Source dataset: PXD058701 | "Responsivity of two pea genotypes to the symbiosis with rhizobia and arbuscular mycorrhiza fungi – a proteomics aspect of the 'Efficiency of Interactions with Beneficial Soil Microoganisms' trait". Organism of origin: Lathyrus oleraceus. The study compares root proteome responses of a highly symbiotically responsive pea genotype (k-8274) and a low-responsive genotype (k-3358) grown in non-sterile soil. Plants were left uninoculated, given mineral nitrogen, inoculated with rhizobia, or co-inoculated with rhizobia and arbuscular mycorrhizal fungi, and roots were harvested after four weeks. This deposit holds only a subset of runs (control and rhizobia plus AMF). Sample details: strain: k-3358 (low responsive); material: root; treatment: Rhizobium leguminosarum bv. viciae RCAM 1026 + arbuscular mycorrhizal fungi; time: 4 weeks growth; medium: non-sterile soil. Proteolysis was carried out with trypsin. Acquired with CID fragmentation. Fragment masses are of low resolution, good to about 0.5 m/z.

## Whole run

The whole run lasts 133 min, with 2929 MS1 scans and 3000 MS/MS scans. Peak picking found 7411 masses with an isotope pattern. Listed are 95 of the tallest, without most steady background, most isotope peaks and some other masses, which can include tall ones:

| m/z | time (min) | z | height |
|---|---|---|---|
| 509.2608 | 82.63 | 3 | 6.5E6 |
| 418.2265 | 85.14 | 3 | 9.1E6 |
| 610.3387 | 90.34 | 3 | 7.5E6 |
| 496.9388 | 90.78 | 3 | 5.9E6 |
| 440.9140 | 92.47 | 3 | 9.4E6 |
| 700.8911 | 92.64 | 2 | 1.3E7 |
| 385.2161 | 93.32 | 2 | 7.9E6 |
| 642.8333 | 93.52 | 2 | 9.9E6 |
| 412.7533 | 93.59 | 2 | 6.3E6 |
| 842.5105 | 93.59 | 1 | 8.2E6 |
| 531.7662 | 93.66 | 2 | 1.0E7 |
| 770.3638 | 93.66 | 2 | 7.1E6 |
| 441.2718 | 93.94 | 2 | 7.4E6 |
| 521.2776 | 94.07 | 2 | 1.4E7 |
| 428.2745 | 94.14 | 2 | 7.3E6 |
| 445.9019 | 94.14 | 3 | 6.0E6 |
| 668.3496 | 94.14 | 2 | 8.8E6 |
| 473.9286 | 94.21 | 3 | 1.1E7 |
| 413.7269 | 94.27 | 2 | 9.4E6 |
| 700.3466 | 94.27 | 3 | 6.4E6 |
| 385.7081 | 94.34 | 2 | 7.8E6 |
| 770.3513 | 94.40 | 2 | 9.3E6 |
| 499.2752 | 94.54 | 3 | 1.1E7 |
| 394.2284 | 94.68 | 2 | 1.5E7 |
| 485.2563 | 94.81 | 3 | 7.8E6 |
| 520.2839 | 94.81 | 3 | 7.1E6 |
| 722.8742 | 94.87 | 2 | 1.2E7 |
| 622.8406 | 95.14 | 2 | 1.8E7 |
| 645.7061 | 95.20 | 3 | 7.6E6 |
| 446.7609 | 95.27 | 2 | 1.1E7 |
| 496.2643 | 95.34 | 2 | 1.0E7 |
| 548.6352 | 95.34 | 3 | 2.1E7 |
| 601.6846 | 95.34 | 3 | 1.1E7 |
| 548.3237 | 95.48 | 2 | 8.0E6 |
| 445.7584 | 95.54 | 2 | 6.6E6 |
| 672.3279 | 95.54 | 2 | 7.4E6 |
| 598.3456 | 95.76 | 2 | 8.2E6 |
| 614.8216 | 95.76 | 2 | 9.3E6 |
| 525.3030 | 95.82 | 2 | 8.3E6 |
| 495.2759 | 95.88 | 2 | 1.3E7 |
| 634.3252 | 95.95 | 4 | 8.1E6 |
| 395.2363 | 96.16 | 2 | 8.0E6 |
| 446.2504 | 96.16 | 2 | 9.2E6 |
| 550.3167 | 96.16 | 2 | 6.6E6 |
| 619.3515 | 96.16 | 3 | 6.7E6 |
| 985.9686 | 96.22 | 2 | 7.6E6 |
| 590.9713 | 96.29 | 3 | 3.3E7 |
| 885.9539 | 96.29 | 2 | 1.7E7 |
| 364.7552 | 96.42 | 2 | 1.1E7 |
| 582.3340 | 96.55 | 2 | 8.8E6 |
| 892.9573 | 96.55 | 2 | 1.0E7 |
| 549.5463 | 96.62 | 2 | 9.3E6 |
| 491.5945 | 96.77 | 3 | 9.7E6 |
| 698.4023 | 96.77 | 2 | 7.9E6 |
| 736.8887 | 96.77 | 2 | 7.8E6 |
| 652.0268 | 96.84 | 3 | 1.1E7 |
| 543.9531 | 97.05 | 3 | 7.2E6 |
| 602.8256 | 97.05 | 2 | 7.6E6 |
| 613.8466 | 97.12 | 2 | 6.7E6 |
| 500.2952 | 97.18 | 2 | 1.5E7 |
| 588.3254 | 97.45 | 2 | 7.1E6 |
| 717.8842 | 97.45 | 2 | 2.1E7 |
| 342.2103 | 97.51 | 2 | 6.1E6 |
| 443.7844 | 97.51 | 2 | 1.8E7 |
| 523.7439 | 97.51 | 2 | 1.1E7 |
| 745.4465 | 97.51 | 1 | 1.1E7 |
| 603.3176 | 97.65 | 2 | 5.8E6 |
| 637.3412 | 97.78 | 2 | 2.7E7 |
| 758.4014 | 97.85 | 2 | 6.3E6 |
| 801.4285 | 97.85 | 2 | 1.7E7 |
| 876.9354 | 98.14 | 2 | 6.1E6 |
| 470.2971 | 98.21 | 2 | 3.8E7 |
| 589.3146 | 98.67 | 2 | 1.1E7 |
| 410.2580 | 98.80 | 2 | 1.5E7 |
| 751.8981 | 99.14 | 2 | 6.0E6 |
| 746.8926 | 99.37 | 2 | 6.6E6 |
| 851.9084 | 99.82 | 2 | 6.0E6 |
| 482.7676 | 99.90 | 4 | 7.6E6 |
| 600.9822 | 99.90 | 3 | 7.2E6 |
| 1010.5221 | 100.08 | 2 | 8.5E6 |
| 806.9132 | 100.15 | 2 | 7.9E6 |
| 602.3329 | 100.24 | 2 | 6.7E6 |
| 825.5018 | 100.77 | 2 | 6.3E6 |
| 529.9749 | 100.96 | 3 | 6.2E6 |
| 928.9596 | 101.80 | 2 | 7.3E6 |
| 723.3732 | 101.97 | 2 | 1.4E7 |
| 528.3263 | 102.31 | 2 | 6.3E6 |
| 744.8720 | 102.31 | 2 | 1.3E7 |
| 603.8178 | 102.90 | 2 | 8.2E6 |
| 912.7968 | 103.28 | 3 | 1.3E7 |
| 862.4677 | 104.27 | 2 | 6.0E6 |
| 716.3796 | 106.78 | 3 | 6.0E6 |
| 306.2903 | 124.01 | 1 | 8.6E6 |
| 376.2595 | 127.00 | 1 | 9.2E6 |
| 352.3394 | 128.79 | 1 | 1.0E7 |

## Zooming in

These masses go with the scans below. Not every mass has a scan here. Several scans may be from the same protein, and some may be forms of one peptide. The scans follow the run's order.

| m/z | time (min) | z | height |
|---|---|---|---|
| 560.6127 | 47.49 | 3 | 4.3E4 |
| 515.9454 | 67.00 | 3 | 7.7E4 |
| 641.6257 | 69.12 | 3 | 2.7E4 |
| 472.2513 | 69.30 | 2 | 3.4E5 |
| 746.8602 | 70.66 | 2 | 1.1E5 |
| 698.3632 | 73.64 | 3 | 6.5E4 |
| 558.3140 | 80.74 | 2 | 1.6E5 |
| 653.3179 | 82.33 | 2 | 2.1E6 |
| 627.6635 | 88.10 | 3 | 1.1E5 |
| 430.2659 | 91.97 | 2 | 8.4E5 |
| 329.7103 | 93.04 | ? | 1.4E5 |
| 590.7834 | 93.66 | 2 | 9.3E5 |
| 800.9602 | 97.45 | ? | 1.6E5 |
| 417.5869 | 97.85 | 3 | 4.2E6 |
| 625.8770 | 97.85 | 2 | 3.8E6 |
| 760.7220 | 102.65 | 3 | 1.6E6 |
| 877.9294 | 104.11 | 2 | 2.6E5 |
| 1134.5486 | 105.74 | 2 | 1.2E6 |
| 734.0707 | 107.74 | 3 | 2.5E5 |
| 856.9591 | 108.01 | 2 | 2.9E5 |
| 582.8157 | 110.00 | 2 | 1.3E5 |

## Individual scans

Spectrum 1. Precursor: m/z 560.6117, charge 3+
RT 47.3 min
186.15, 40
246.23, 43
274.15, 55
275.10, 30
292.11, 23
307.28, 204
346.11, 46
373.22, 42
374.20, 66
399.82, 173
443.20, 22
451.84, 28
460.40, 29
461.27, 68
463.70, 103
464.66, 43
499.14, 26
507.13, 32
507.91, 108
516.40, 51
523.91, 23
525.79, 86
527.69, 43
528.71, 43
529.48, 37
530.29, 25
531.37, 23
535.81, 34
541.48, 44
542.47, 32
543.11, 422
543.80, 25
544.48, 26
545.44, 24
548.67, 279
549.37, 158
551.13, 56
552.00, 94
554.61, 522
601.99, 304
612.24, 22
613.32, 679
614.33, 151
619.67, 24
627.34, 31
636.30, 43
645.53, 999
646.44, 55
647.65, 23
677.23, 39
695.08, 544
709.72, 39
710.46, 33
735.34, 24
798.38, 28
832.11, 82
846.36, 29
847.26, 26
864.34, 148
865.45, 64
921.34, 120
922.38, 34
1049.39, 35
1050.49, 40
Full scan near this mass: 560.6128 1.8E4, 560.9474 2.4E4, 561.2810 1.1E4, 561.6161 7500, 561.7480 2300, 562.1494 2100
Putative IDs: {"QYVSSTSEGKPASNPK": "very strong, 99%"}
Protein: Acyl-CoA dehydrogenase ibr3 (KIW84_014321, A0A9D5BMW5)
Explained peaks:
274.15	b2-H2O
292.11	b2
307.28	y6^2+
373.22	b3-H2O
374.20	b3-NH3
399.82	y8^2+
463.70	y14^3+
507.91	y10^2+
516.40	y5
549.37	y11-H2O^2+
554.61	prec-H2O^3+
601.99	y12^2+
613.32	y6
614.33	y6 13C
645.53	y13^2+
695.08	y14^2+
735.34	b7-H2O
798.38	y8
864.34	b8-H2O
865.45	b8-H2O 13C
921.34	b9-H2O

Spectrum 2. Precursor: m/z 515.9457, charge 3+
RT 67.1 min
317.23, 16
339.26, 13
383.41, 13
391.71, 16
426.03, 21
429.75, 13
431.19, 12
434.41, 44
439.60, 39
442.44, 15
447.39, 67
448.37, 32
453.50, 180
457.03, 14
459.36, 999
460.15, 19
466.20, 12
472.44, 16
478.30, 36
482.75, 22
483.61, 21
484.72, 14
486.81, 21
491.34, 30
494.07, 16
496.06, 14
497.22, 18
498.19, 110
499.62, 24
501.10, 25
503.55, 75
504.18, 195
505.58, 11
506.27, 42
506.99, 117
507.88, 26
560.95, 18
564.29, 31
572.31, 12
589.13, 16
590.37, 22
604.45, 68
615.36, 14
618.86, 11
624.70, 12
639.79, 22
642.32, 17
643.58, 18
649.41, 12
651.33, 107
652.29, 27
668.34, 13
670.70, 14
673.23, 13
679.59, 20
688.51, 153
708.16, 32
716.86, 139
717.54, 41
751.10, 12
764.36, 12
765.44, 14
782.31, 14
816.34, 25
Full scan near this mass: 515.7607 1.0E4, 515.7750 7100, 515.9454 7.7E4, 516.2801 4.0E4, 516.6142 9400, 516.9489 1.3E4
Putative IDs: {"IGPASNKNLSTQTSK": "very strong, 99%"}
Protein: Polyadenylate-binding protein rbp45 (KIW84_040192, A0A9D4X9B6)
Explained peaks:
453.50	y13-H2O^3+
459.36	y13^3+
504.18	y9^2+
564.29	y5
604.45	y11^2+
639.79	y12^2+
651.33	y6
652.29	y6 13C
688.51	y13^2+
716.86	y14^2+

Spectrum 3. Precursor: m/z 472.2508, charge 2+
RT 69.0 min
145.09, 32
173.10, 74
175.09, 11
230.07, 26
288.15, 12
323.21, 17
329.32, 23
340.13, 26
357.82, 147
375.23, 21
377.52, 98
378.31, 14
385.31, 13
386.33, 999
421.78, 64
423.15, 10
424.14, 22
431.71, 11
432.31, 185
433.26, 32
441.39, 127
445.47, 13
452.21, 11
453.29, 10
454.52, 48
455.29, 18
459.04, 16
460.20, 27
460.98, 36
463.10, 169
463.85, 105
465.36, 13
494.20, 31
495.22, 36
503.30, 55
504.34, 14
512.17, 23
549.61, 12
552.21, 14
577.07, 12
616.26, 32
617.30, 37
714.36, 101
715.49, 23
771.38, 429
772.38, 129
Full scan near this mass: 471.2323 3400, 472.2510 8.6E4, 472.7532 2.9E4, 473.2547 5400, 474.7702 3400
Putative IDs: {"TAGPNAGSLR": "very strong, 99%"}
Protein: Peroxidase (KIW84_033999, A0A9D5AYR9)
Explained peaks:
145.09	a2
173.10	b2
175.09	y1
230.07	b3
288.15	y2
357.82	y7^2+
375.23	y3
386.33	y8^2+
421.78	y9^2+
424.14	b5-NH3
432.31	y4
433.26	y4 13C
463.10	prec-H2O^2+
494.20	b6-H2O
495.22	b6-NH3
503.30	y5
504.34	y5 13C
512.17	b6
617.30	y6
714.36	y7
715.49	y7 13C
771.38	y8
772.38	y8 13C

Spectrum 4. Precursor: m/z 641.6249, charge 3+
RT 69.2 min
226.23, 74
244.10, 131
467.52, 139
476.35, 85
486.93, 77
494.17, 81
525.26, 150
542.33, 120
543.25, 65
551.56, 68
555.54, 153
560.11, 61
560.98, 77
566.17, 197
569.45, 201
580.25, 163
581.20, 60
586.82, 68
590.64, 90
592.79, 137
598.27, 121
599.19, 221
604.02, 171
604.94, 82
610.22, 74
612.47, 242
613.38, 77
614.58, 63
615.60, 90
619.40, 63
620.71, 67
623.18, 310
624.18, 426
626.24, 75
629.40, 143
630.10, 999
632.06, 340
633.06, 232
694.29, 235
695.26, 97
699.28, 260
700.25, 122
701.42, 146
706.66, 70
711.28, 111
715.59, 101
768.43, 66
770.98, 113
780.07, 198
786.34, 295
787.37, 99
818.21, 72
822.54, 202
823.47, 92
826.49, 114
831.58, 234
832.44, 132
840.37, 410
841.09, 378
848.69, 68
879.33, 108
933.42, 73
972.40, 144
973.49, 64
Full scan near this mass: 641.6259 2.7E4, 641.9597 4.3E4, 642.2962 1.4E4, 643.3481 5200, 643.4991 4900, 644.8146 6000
Putative IDs: {"(ac)-ANHEEAKEWSSSGSHPK": "very strong, 99%"}
Protein: inorganic diphosphatase (KIW84_024585, A0A9D4YKK0)
Explained peaks:
226.23	y2-H2O
244.10	y2
476.35	b8^2+
486.93	y9^2+
494.17	b4
525.26	y5
542.33	y10-H2O^2+
566.17	y15^3+
569.45	b9^2+
615.60	y11^2+
623.18	b5
694.29	b6
695.26	b6 13C
699.28	y7
700.25	y7 13C
715.59	y13^2+
768.43	y8-H2O
770.98	y14-H2O^2+
780.07	y14^2+
786.34	y8
787.37	y8 13C
840.37	b15^2+
933.42	b8-H2O
972.40	y9
973.49	y9 13C

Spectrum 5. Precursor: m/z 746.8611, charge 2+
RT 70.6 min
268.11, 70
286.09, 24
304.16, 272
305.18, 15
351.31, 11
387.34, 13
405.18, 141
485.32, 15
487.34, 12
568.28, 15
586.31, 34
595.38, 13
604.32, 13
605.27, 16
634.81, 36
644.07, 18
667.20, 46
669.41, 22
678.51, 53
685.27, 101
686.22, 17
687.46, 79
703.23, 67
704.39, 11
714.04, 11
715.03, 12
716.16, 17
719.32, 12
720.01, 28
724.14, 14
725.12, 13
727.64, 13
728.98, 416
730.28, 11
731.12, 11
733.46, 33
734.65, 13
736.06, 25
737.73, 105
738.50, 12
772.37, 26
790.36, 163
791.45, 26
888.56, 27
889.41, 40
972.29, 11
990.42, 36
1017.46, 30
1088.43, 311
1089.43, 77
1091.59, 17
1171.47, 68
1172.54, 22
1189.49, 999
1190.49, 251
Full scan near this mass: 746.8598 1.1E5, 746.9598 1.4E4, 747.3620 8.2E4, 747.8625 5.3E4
Putative IDs: {"SGGEATTVGKEATPST": "very strong, 99%"}
Protein: Co-chaperone protein p23 (KIW84_030986, A0A9D4XR91)
Explained peaks:
286.09	y3-H2O
304.16	y3
405.18	y4
586.31	b7-H2O
685.27	b8-H2O
686.22	b8-H2O 13C
687.46	b15^2+
703.23	b8
704.39	b8 13C
733.46	y7
734.65	y7 13C
737.73	prec-H2O^2+
772.37	y8-H2O
790.36	y8
791.45	y8 13C
888.56	b10
889.41	y9
990.42	y10
1017.46	b11
1088.43	b12
1089.43	b12 13C
1171.47	b13-H2O
1189.49	b13
1190.49	b13 13C

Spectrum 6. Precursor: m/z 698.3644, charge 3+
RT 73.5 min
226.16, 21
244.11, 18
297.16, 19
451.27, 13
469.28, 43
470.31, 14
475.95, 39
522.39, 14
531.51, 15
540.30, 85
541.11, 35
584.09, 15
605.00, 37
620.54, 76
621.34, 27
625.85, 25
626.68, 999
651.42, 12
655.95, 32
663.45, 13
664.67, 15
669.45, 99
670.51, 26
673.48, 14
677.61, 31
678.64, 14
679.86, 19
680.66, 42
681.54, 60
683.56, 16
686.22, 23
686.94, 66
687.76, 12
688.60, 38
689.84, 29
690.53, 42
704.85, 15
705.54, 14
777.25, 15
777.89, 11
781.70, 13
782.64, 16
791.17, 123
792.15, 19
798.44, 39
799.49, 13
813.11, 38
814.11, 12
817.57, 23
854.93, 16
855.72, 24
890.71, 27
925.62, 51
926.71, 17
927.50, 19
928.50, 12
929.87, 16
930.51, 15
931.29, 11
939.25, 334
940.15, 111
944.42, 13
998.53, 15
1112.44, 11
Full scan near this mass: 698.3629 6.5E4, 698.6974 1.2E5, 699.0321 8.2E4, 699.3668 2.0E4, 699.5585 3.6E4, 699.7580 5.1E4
Putative IDs: {"SEPAKPKVEEAEEEAPKPK": "very strong, 99%"}
Protein: Elongation factor 1-gamma (KIW84_015908, A0A9D5BRZ7)
Explained peaks:
226.16	y2-H2O
469.28	y4
470.31	y4 13C
540.30	y5
541.11	y5 13C
626.68	y17^3+
669.45	y6
670.51	y6 13C
791.17	y14^2+
798.44	y7
799.49	y7 13C
813.11	b15^2+
890.71	y16^2+
925.62	b17^2+
939.25	y17^2+

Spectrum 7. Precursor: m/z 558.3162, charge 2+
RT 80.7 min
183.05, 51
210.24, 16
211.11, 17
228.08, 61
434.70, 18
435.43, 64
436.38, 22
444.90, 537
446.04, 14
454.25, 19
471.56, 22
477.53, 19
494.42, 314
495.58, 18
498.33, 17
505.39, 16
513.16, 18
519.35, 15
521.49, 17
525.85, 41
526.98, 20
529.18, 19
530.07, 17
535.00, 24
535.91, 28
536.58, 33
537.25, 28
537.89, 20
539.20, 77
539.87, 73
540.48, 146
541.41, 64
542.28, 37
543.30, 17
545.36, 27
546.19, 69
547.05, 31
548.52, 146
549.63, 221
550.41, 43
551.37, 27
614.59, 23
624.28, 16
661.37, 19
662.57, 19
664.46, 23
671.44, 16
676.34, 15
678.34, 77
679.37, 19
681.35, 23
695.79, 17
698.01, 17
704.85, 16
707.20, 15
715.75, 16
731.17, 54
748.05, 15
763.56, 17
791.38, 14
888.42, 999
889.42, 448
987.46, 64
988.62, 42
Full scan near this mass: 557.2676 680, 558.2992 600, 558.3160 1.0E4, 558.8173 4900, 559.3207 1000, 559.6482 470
Putative IDs: {"KVPLNEPYR": "very strong, 98%"}
Protein: Phosphoenolpyruvate carboxylase (P51062)
Explained peaks:
228.08	b2
444.90	y7^2+
494.42	y8^2+
546.19	y4-H2O
547.05	y4-H2O 13C
664.46	b6-NH3
678.34	y5
679.37	y5 13C
681.35	b6
888.42	y7
889.42	y7 13C
987.46	y8
988.62	y8 13C

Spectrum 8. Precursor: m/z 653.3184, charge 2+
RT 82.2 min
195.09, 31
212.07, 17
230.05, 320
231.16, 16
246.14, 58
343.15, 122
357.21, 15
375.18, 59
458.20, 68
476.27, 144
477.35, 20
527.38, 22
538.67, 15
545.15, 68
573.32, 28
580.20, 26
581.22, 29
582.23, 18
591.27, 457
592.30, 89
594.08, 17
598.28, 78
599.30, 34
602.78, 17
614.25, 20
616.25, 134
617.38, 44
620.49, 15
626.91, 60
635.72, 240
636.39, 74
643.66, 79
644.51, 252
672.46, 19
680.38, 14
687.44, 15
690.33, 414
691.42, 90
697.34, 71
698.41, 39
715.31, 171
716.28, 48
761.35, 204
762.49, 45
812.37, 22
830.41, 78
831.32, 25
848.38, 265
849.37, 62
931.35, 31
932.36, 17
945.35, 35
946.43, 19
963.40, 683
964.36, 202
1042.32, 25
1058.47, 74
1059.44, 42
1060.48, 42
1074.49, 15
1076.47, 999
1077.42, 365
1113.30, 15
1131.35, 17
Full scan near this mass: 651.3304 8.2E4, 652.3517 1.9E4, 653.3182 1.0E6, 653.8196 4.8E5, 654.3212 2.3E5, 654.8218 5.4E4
Putative IDs: {"TQIDSAVDTEAR": "very strong, 99%"}
Protein: Peroxidase (KIW84_033999, A0A9D5AYR9)
Explained peaks:
212.07	b2-H2O
230.05	b2
246.14	y2
343.15	b3
375.18	y3
476.27	y4
477.35	y4 13C
545.15	b5
573.32	y5-H2O
591.27	y5
592.30	y5 13C
598.28	b6-H2O
616.25	b6
617.38	b6 13C
644.51	prec-H2O^2+
690.33	y6
691.42	y6 13C
697.34	b7-H2O
715.31	b7
716.28	b7 13C
761.35	y7
762.49	y7 13C
812.37	b8-H2O
848.38	y8
849.37	y8 13C
931.35	b9
932.36	b9 13C
945.35	y9-H2O
963.40	y9
964.36	y9 13C
1058.47	y10-H2O
1060.48	b10
1076.47	y10
1077.42	y10 13C

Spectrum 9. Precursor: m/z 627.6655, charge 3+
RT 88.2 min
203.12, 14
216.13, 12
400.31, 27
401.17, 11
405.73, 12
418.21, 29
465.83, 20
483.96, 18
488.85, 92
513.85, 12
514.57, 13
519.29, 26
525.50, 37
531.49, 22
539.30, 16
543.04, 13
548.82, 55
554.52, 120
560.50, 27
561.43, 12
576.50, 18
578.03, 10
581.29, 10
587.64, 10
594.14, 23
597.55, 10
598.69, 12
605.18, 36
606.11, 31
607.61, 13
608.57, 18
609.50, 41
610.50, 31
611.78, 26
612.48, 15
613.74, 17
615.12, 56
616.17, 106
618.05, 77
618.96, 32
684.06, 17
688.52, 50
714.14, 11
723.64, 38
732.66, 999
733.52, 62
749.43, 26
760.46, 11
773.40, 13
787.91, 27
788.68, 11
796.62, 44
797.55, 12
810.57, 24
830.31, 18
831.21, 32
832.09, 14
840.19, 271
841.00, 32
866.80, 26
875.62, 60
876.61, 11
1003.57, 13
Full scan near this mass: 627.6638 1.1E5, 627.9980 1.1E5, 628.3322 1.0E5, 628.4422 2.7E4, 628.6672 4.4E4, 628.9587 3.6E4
Putative IDs: {"MASQPTNNARPPTVQIR": "very strong, 99%"}
Protein: Ras- protein RABD2a (KIW84_033282, A0A9D4XW79)
Explained peaks:
418.21	b4
488.85	y13^3+
519.29	y9^2+
554.52	y15-H2O^3+
616.17	b6 or y5
732.66	y13^2+
796.62	y14^2+
810.57	y7
840.19	y15^2+
875.62	y16^2+

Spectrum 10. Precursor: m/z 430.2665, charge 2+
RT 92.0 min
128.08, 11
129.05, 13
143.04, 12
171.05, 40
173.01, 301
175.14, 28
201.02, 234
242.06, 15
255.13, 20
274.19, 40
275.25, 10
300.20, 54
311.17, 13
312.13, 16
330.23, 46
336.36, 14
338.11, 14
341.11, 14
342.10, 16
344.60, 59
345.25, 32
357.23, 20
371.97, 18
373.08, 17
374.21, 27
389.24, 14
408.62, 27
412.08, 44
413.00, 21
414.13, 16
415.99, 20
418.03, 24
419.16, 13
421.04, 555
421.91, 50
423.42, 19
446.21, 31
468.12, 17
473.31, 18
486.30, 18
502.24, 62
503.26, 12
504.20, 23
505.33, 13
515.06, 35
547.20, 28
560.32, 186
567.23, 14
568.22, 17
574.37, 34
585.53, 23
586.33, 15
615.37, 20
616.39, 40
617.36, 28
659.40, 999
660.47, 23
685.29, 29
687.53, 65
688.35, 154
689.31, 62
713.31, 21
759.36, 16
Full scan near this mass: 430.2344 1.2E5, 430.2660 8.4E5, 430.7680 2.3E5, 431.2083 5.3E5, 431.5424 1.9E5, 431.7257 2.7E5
Putative IDs: {"SIVSVVQK": "strong, 90%"}
Protein: Co-chaperone protein p23 (KIW84_030986, A0A9D4XR91)
Explained peaks:
173.01	a2
201.02	b2
300.20	b3
330.23	y6^2+
357.23	y3-NH3
374.21	y3
421.04	prec-H2O^2+
560.32	y5
585.53	b6
659.40	y6
660.47	y6 13C
713.31	b7

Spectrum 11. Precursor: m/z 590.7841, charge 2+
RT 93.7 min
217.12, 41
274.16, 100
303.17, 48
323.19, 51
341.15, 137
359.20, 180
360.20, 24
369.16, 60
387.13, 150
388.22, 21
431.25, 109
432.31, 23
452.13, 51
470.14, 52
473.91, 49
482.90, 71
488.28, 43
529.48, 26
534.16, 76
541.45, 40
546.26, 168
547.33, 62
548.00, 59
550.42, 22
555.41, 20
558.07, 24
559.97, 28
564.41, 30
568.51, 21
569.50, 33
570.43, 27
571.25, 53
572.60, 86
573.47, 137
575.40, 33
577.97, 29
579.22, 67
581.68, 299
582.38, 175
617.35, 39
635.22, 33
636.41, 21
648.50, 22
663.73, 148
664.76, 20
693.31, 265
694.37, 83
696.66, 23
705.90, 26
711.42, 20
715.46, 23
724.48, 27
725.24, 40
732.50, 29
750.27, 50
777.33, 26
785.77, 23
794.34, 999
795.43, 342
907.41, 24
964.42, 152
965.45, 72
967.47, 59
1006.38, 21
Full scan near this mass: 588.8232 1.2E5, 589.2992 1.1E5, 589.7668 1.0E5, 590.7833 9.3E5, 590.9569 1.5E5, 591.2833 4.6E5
Putative IDs: {"TDGITFDQGAR": "very strong, 99%"}
Protein: fructokinase (KIW84_057973, A0A9D4X4P7)
Explained peaks:
217.12	b2
274.16	b3
303.17	y3
359.20	a4
369.16	b4-H2O
387.13	b4
388.22	b4 13C
431.25	y4
432.31	y4 13C
470.14	b5-H2O
488.28	b5
546.26	y5
547.33	y5 13C
581.68	prec-H2O^2+
617.35	b6-H2O
635.22	b6
693.31	y6
694.37	y6 13C
750.27	b7
777.33	y7-NH3
794.34	y7
795.43	y7 13C
964.42	y9
965.45	y9 13C
1006.38	b10

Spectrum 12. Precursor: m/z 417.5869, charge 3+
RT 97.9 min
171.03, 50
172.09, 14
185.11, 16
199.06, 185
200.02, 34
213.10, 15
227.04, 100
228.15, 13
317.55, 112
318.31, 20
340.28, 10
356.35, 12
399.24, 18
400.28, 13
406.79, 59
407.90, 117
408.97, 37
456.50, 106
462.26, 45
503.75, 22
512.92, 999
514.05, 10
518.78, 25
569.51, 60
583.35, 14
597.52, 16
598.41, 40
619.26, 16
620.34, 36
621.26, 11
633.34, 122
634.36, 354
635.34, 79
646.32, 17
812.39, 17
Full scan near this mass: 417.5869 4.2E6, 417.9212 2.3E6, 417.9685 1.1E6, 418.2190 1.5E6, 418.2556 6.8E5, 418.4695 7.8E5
Putative IDs: {"LLLVTLGEHGAK": "very strong, 99%"}
Protein: fructokinase (KIW84_057973, A0A9D4X4P7)
Explained peaks:
199.06	a2
227.04	b2
406.79	y8^2+
456.50	y9^2+
503.75	y10-H2O^2+
512.92	y10^2+
569.51	y11^2+
598.41	y6

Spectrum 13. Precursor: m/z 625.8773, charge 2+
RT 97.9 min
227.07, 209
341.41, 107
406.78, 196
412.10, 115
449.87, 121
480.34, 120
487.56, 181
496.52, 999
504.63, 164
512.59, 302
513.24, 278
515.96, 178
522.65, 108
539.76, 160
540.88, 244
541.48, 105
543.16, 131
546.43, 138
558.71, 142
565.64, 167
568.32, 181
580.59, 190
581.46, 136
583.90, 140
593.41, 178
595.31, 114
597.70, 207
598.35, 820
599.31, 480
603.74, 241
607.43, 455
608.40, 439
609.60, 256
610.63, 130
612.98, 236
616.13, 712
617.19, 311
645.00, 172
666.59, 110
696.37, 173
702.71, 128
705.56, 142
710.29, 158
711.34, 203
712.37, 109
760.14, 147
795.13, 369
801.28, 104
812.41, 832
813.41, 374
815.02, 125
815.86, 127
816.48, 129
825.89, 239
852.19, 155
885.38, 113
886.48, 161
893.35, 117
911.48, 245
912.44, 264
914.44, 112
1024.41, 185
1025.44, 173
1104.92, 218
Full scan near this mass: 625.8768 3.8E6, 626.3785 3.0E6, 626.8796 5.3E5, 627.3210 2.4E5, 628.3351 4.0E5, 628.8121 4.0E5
The same neutral mass as scan 12, at another charge and at about the same time. Shared peaks include scan 12's b2, y6 and y8^2+.
Putative IDs: {"LLLVTLGEHGAK": "very strong, 99%"}
Protein: fructokinase (KIW84_057973, A0A9D4X4P7)
Explained peaks:
227.07	b2
406.78	y8^2+
412.10	y4
598.35	y6
710.29	b7
711.34	y7
712.37	y7 13C
812.41	y8
813.41	y8 13C
911.48	y9
1024.41	y10

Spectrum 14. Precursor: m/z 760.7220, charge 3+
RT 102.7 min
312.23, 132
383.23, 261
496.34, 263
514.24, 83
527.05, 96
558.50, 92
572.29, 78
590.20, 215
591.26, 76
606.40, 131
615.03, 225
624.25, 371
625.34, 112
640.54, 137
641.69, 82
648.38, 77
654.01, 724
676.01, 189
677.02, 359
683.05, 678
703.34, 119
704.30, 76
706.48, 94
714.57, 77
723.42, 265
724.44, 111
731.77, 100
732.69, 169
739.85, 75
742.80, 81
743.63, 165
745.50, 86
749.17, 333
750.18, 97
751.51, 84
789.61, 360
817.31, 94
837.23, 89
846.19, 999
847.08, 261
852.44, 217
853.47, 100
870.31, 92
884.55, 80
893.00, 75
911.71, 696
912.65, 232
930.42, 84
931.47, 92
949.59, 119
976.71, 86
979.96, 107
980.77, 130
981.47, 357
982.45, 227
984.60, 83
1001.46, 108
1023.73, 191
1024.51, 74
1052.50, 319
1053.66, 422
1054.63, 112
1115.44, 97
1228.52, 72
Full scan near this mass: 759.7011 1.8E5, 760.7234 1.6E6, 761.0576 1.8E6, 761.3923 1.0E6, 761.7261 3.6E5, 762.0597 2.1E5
Putative IDs: {"SFSHMLNLANLAEEVQIAHR": "very strong, 99%"}
Protein: Phosphoenolpyruvate carboxylase (P51062)
Explained peaks:
312.23	y2
383.23	y3
496.34	y4
572.29	b5-H2O
590.20	b5
591.26	b5 13C
615.03	b11^2+
624.25	y5
625.34	y5 13C
640.54	y11^2+
654.01	y17^3+
676.01	y12^2+
683.05	y18^3+
703.34	b6
723.42	y6
724.44	y6 13C
732.69	y13^2+
789.61	y14^2+
817.31	b7
846.19	y15^2+
852.44	y7
853.47	y7 13C
893.00	b16^2+
911.71	y16^2+
930.42	b8
949.59	b17^2+
979.96	y17^2+
981.47	y8
982.45	y8 13C
1001.46	b9
1023.73	y18^2+
1052.50	y9
1053.66	b19^2+
1115.44	b10
1228.52	b11

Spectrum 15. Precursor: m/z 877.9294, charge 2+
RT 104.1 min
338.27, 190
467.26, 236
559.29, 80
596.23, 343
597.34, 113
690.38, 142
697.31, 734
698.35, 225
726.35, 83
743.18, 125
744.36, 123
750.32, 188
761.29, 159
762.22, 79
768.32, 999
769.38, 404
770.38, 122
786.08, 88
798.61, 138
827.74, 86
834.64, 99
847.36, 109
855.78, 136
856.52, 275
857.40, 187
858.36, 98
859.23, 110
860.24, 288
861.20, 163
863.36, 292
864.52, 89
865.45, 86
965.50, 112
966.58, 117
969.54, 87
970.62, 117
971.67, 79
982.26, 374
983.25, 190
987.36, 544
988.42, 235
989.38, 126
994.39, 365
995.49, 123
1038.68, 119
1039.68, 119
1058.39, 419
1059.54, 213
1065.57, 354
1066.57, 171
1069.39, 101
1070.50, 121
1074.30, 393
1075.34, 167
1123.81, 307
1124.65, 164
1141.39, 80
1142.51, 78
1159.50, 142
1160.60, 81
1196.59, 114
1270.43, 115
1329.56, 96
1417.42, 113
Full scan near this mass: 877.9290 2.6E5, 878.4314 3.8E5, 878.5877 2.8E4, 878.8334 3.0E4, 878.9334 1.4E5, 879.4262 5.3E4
Putative IDs: {"ALMDQMAIIATEEYR": "very strong, 99%"}
Protein: Phosphoenolpyruvate carboxylase (P51062)
Explained peaks:
338.27	y2
467.26	y3
559.29	b5
596.23	y4
597.34	y4 13C
690.38	b6
697.31	y5
698.35	y5 13C
743.18	b7-H2O
750.32	y6-H2O
761.29	b7
762.22	b7 13C
768.32	y6
769.38	y6 13C
786.08	y13^2+
856.52	b8-H2O
863.36	y7-H2O
864.52	y7-H2O 13C
969.54	b9-H2O
987.36	b9
988.42	b9 13C
994.39	y8
995.49	y8 13C
1058.39	b10
1059.54	b10 13C
1065.57	y9
1066.57	y9 13C
1159.50	b11
1160.60	b11 13C
1196.59	y10

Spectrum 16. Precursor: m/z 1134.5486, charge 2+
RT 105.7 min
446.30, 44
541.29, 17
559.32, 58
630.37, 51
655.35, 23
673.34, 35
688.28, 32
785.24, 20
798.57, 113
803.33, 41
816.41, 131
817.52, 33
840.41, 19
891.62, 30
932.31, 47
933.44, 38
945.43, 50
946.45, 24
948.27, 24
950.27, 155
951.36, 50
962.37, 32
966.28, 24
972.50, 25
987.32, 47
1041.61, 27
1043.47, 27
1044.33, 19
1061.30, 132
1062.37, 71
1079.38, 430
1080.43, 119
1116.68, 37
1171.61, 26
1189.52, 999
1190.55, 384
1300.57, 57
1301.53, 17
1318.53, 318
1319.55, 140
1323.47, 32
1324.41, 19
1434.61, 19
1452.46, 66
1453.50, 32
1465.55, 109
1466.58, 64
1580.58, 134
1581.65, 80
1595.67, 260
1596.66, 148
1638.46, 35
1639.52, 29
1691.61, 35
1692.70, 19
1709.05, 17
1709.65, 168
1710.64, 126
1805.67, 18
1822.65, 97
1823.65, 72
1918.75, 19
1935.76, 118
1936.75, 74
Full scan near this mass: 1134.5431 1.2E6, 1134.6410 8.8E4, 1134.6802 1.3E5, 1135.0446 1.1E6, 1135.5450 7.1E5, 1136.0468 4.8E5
Putative IDs: {"VSQMIEDFEPFEGEALLDAK": "strong, 90%"}
Protein: Elongation factor 1-gamma (KIW84_015908, A0A9D5BRZ7)
Explained peaks:
630.37	y6
688.28	b6
785.24	b7-H2O
803.33	b7
816.41	y8
817.52	y8 13C
932.31	b8-H2O
945.43	y9
946.45	y9 13C
950.27	b8
951.36	b8 13C
1041.61	y18^2+
1061.30	b9-H2O
1079.38	b9
1080.43	b9 13C
1171.61	y11-H2O
1189.52	y11
1190.55	y11 13C
1300.57	y12-H2O
1318.53	y12
1319.55	y12 13C
1323.47	b11
1324.41	b11 13C
1452.46	b12
1453.50	b12 13C
1465.55	y13
1466.58	y13 13C
1580.58	y14
1581.65	y14 13C
1638.46	b14
1639.52	b14 13C
1709.65	y15 or b15
1822.65	b16 or y16
1918.75	b17-NH3
1935.76	b17

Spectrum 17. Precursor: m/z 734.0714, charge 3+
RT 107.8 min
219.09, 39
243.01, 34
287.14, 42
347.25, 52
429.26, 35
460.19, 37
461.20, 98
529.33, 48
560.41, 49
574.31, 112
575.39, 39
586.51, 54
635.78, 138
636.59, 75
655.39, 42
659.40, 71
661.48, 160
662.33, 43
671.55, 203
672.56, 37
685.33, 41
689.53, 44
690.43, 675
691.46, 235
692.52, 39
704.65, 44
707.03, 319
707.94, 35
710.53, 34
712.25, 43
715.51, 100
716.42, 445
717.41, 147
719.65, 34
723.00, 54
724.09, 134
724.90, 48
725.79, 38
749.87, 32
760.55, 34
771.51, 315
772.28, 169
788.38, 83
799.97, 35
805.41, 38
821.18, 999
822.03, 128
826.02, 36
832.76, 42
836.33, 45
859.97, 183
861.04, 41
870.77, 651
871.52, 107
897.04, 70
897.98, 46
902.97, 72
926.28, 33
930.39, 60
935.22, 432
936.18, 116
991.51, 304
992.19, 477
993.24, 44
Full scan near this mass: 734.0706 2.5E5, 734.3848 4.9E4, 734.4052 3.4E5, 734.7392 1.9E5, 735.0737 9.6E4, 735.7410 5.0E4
Putative IDs: {"FALEVVEAAVNEIGADKVGIR": "very strong, 99%"}
Protein: 12-oxophytodienoate reductase 11 (PsOPR5, Q76FR9)
Explained peaks:
219.09	b2
461.20	b4
529.33	y10^2+
560.41	b5
586.51	y11^2+
635.78	y12^2+
659.40	b6
661.48	y19^3+
671.55	y13^2+
707.03	y14^2+
771.51	y15^2+
788.38	b7
821.18	y16^2+
870.77	y17^2+
930.39	b9
935.22	y18^2+
991.51	y19^2+

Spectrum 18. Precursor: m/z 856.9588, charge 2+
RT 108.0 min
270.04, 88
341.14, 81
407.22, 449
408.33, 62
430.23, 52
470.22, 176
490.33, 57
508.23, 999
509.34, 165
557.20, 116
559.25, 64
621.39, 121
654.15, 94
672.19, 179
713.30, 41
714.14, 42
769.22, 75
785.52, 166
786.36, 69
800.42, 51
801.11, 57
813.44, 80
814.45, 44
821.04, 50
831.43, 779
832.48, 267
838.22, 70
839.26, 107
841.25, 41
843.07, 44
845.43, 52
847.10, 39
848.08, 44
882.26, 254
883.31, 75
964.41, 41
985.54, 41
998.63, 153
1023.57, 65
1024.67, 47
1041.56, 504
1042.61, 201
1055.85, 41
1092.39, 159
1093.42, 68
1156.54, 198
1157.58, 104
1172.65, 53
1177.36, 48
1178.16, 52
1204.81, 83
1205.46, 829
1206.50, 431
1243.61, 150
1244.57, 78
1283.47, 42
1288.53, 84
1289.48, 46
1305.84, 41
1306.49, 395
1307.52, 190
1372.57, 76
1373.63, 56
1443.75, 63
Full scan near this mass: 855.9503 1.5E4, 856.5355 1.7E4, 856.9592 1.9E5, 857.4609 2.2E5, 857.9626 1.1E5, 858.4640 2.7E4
Putative IDs: {"(ac)-AGVAESDPIPLLTPYK": "very strong, 99%"}
Protein: 12-oxophytodienoate reductase 2 (KIW84_025556, A0A9D5BAX1)
Explained peaks:
270.04	b3
341.14	b4
407.22	y3
408.33	y3 13C
470.22	b5
508.23	y4
509.34	y4 13C
557.20	b6
621.39	y5
654.15	b7-H2O
672.19	b7
713.30	y13-H2O^2+
769.22	b8
800.42	y15^2+
813.44	y7-H2O
831.43	y7
832.48	y7 13C
882.26	b9
883.31	b9 13C
1023.57	y9-H2O
1024.67	y9-H2O 13C
1041.56	y9
1042.61	y9 13C
1092.39	b11
1093.42	b11 13C
1156.54	y10
1157.58	y10 13C
1205.46	b12
1206.50	b12 13C
1243.61	y11
1244.57	y11 13C
1288.53	b13-H2O
1289.48	b13-H2O 13C
1306.49	b13
1307.52	b13 13C
1372.57	y12
1373.63	y12 13C
1443.75	y13

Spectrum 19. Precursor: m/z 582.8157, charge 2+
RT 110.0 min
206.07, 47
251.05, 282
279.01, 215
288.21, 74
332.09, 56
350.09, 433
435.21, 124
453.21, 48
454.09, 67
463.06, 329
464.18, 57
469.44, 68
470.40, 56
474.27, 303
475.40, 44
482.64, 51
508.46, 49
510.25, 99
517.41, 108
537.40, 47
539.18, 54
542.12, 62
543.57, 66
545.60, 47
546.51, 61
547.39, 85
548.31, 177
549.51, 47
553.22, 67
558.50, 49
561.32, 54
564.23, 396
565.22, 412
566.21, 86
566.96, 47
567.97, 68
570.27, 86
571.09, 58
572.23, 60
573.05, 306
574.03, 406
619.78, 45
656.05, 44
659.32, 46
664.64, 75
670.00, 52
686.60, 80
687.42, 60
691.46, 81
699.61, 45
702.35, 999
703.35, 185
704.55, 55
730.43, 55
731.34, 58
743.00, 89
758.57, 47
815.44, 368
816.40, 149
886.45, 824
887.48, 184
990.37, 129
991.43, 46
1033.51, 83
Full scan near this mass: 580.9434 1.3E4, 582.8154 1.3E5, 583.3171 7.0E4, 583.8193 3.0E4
Putative IDs: {"MFALIDWLR": "very strong, 99%"}
Protein: Acyl-CoA dehydrogenase ibr3 (KIW84_014321, A0A9D5BMW5)
Explained peaks:
251.05	a2
279.01	b2
288.21	y2
332.09	b3-H2O
350.09	b3
435.21	a4 or y7-H2O^2+
463.06	b4
464.18	b4 13C
474.27	y3
475.40	y3 13C
517.41	y8^2+
548.31	a5
572.23	y4-NH3
574.03	prec-H2O^2+
691.46	b6
702.35	y5
703.35	y5 13C
815.44	y6
816.40	y6 13C
886.45	y7
887.48	y7 13C
990.37	b8
991.43	b8 13C
1033.51	y8

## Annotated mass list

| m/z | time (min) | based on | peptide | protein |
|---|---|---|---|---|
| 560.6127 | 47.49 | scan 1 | QYVSSTSEGKPASNPK | Acyl-CoA dehydrogenase ibr3 (A0A9D5BMW5) |
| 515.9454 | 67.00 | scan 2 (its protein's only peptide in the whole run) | IGPASNKNLSTQTSK | Polyadenylate-binding protein rbp45 (A0A9D4X9B6) (rests on one peptide) |
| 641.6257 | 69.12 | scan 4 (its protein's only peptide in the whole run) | (ac)-ANHEEAKEWSSSGSHPK | inorganic diphosphatase (A0A9D4YKK0) (rests on one peptide) |
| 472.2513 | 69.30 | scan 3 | TAGPNAGSLR | Peroxidase (A0A9D5AYR9) |
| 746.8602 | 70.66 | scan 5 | SGGEATTVGKEATPST | Co-chaperone protein p23 (A0A9D4XR91) |
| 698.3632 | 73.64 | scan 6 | SEPAKPKVEEAEEEAPKPK | Elongation factor 1-gamma (A0A9D5BRZ7) |
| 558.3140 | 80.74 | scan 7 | KVPLNEPYR | Phosphoenolpyruvate carboxylase (P51062) |
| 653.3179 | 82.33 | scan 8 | TQIDSAVDTEAR | Peroxidase (A0A9D5AYR9) |
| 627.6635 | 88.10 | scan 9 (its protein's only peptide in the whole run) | MASQPTNNARPPTVQIR | Ras- protein RABD2a (A0A9D4XW79) (rests on one peptide) |
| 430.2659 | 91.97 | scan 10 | SIVSVVQK | Co-chaperone protein p23 (A0A9D4XR91) |
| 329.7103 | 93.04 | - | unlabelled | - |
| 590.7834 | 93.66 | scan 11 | TDGITFDQGAR | fructokinase (A0A9D4X4P7) |
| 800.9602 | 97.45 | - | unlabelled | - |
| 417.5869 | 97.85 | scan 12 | LLLVTLGEHGAK | fructokinase (A0A9D4X4P7) |
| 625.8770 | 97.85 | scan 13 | LLLVTLGEHGAK | fructokinase (A0A9D4X4P7) |
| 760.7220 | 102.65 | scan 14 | SFSHMLNLANLAEEVQIAHR | Phosphoenolpyruvate carboxylase (P51062) |
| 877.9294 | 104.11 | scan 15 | ALMDQMAIIATEEYR | Phosphoenolpyruvate carboxylase (P51062) |
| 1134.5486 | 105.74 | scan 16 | VSQMIEDFEPFEGEALLDAK | Elongation factor 1-gamma (A0A9D5BRZ7) |
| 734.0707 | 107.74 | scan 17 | FALEVVEAAVNEIGADKVGIR | PsOPR5 |
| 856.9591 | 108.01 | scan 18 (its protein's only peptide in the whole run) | (ac)-AGVAESDPIPLLTPYK | 12-oxophytodienoate reductase 2 (A0A9D5BAX1) (rests on one peptide) |
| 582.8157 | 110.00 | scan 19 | MFALIDWLR | Acyl-CoA dehydrogenase ibr3 (A0A9D5BMW5) |

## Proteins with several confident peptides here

- Scans 1 and 19: 2 peptides of Acyl-CoA dehydrogenase ibr3 (KIW84_014321, A0A9D5BMW5). These scans cover residues 209-233 of its 846 residues.
- Scans 3 and 8: 2 peptides of Peroxidase (KIW84_033999, A0A9D5AYR9). These scans cover residues 41-52 and 87-96 of its 315 residues.
- Scans 5 and 10: 2 peptides of Co-chaperone protein p23 (KIW84_030986, A0A9D4XR91). These scans cover residues 84-91 and 237-252 of its 252 residues.
- Scans 6 and 16: 2 peptides of Elongation factor 1-gamma (KIW84_015908, A0A9D5BRZ7). These scans cover residues 237-255 and 394-413 of its 416 residues.
- Scans 7, 14 and 15: 3 peptides of Phosphoenolpyruvate carboxylase (P51062). These scans cover residues 96-115, 359-367 and 710-724 of its 967 residues.
- Scans 11, 12 and 13: 2 peptides of fructokinase (KIW84_057973, A0A9D4X4P7). These scans cover residues 88-98 and 234-245 of its 329 residues.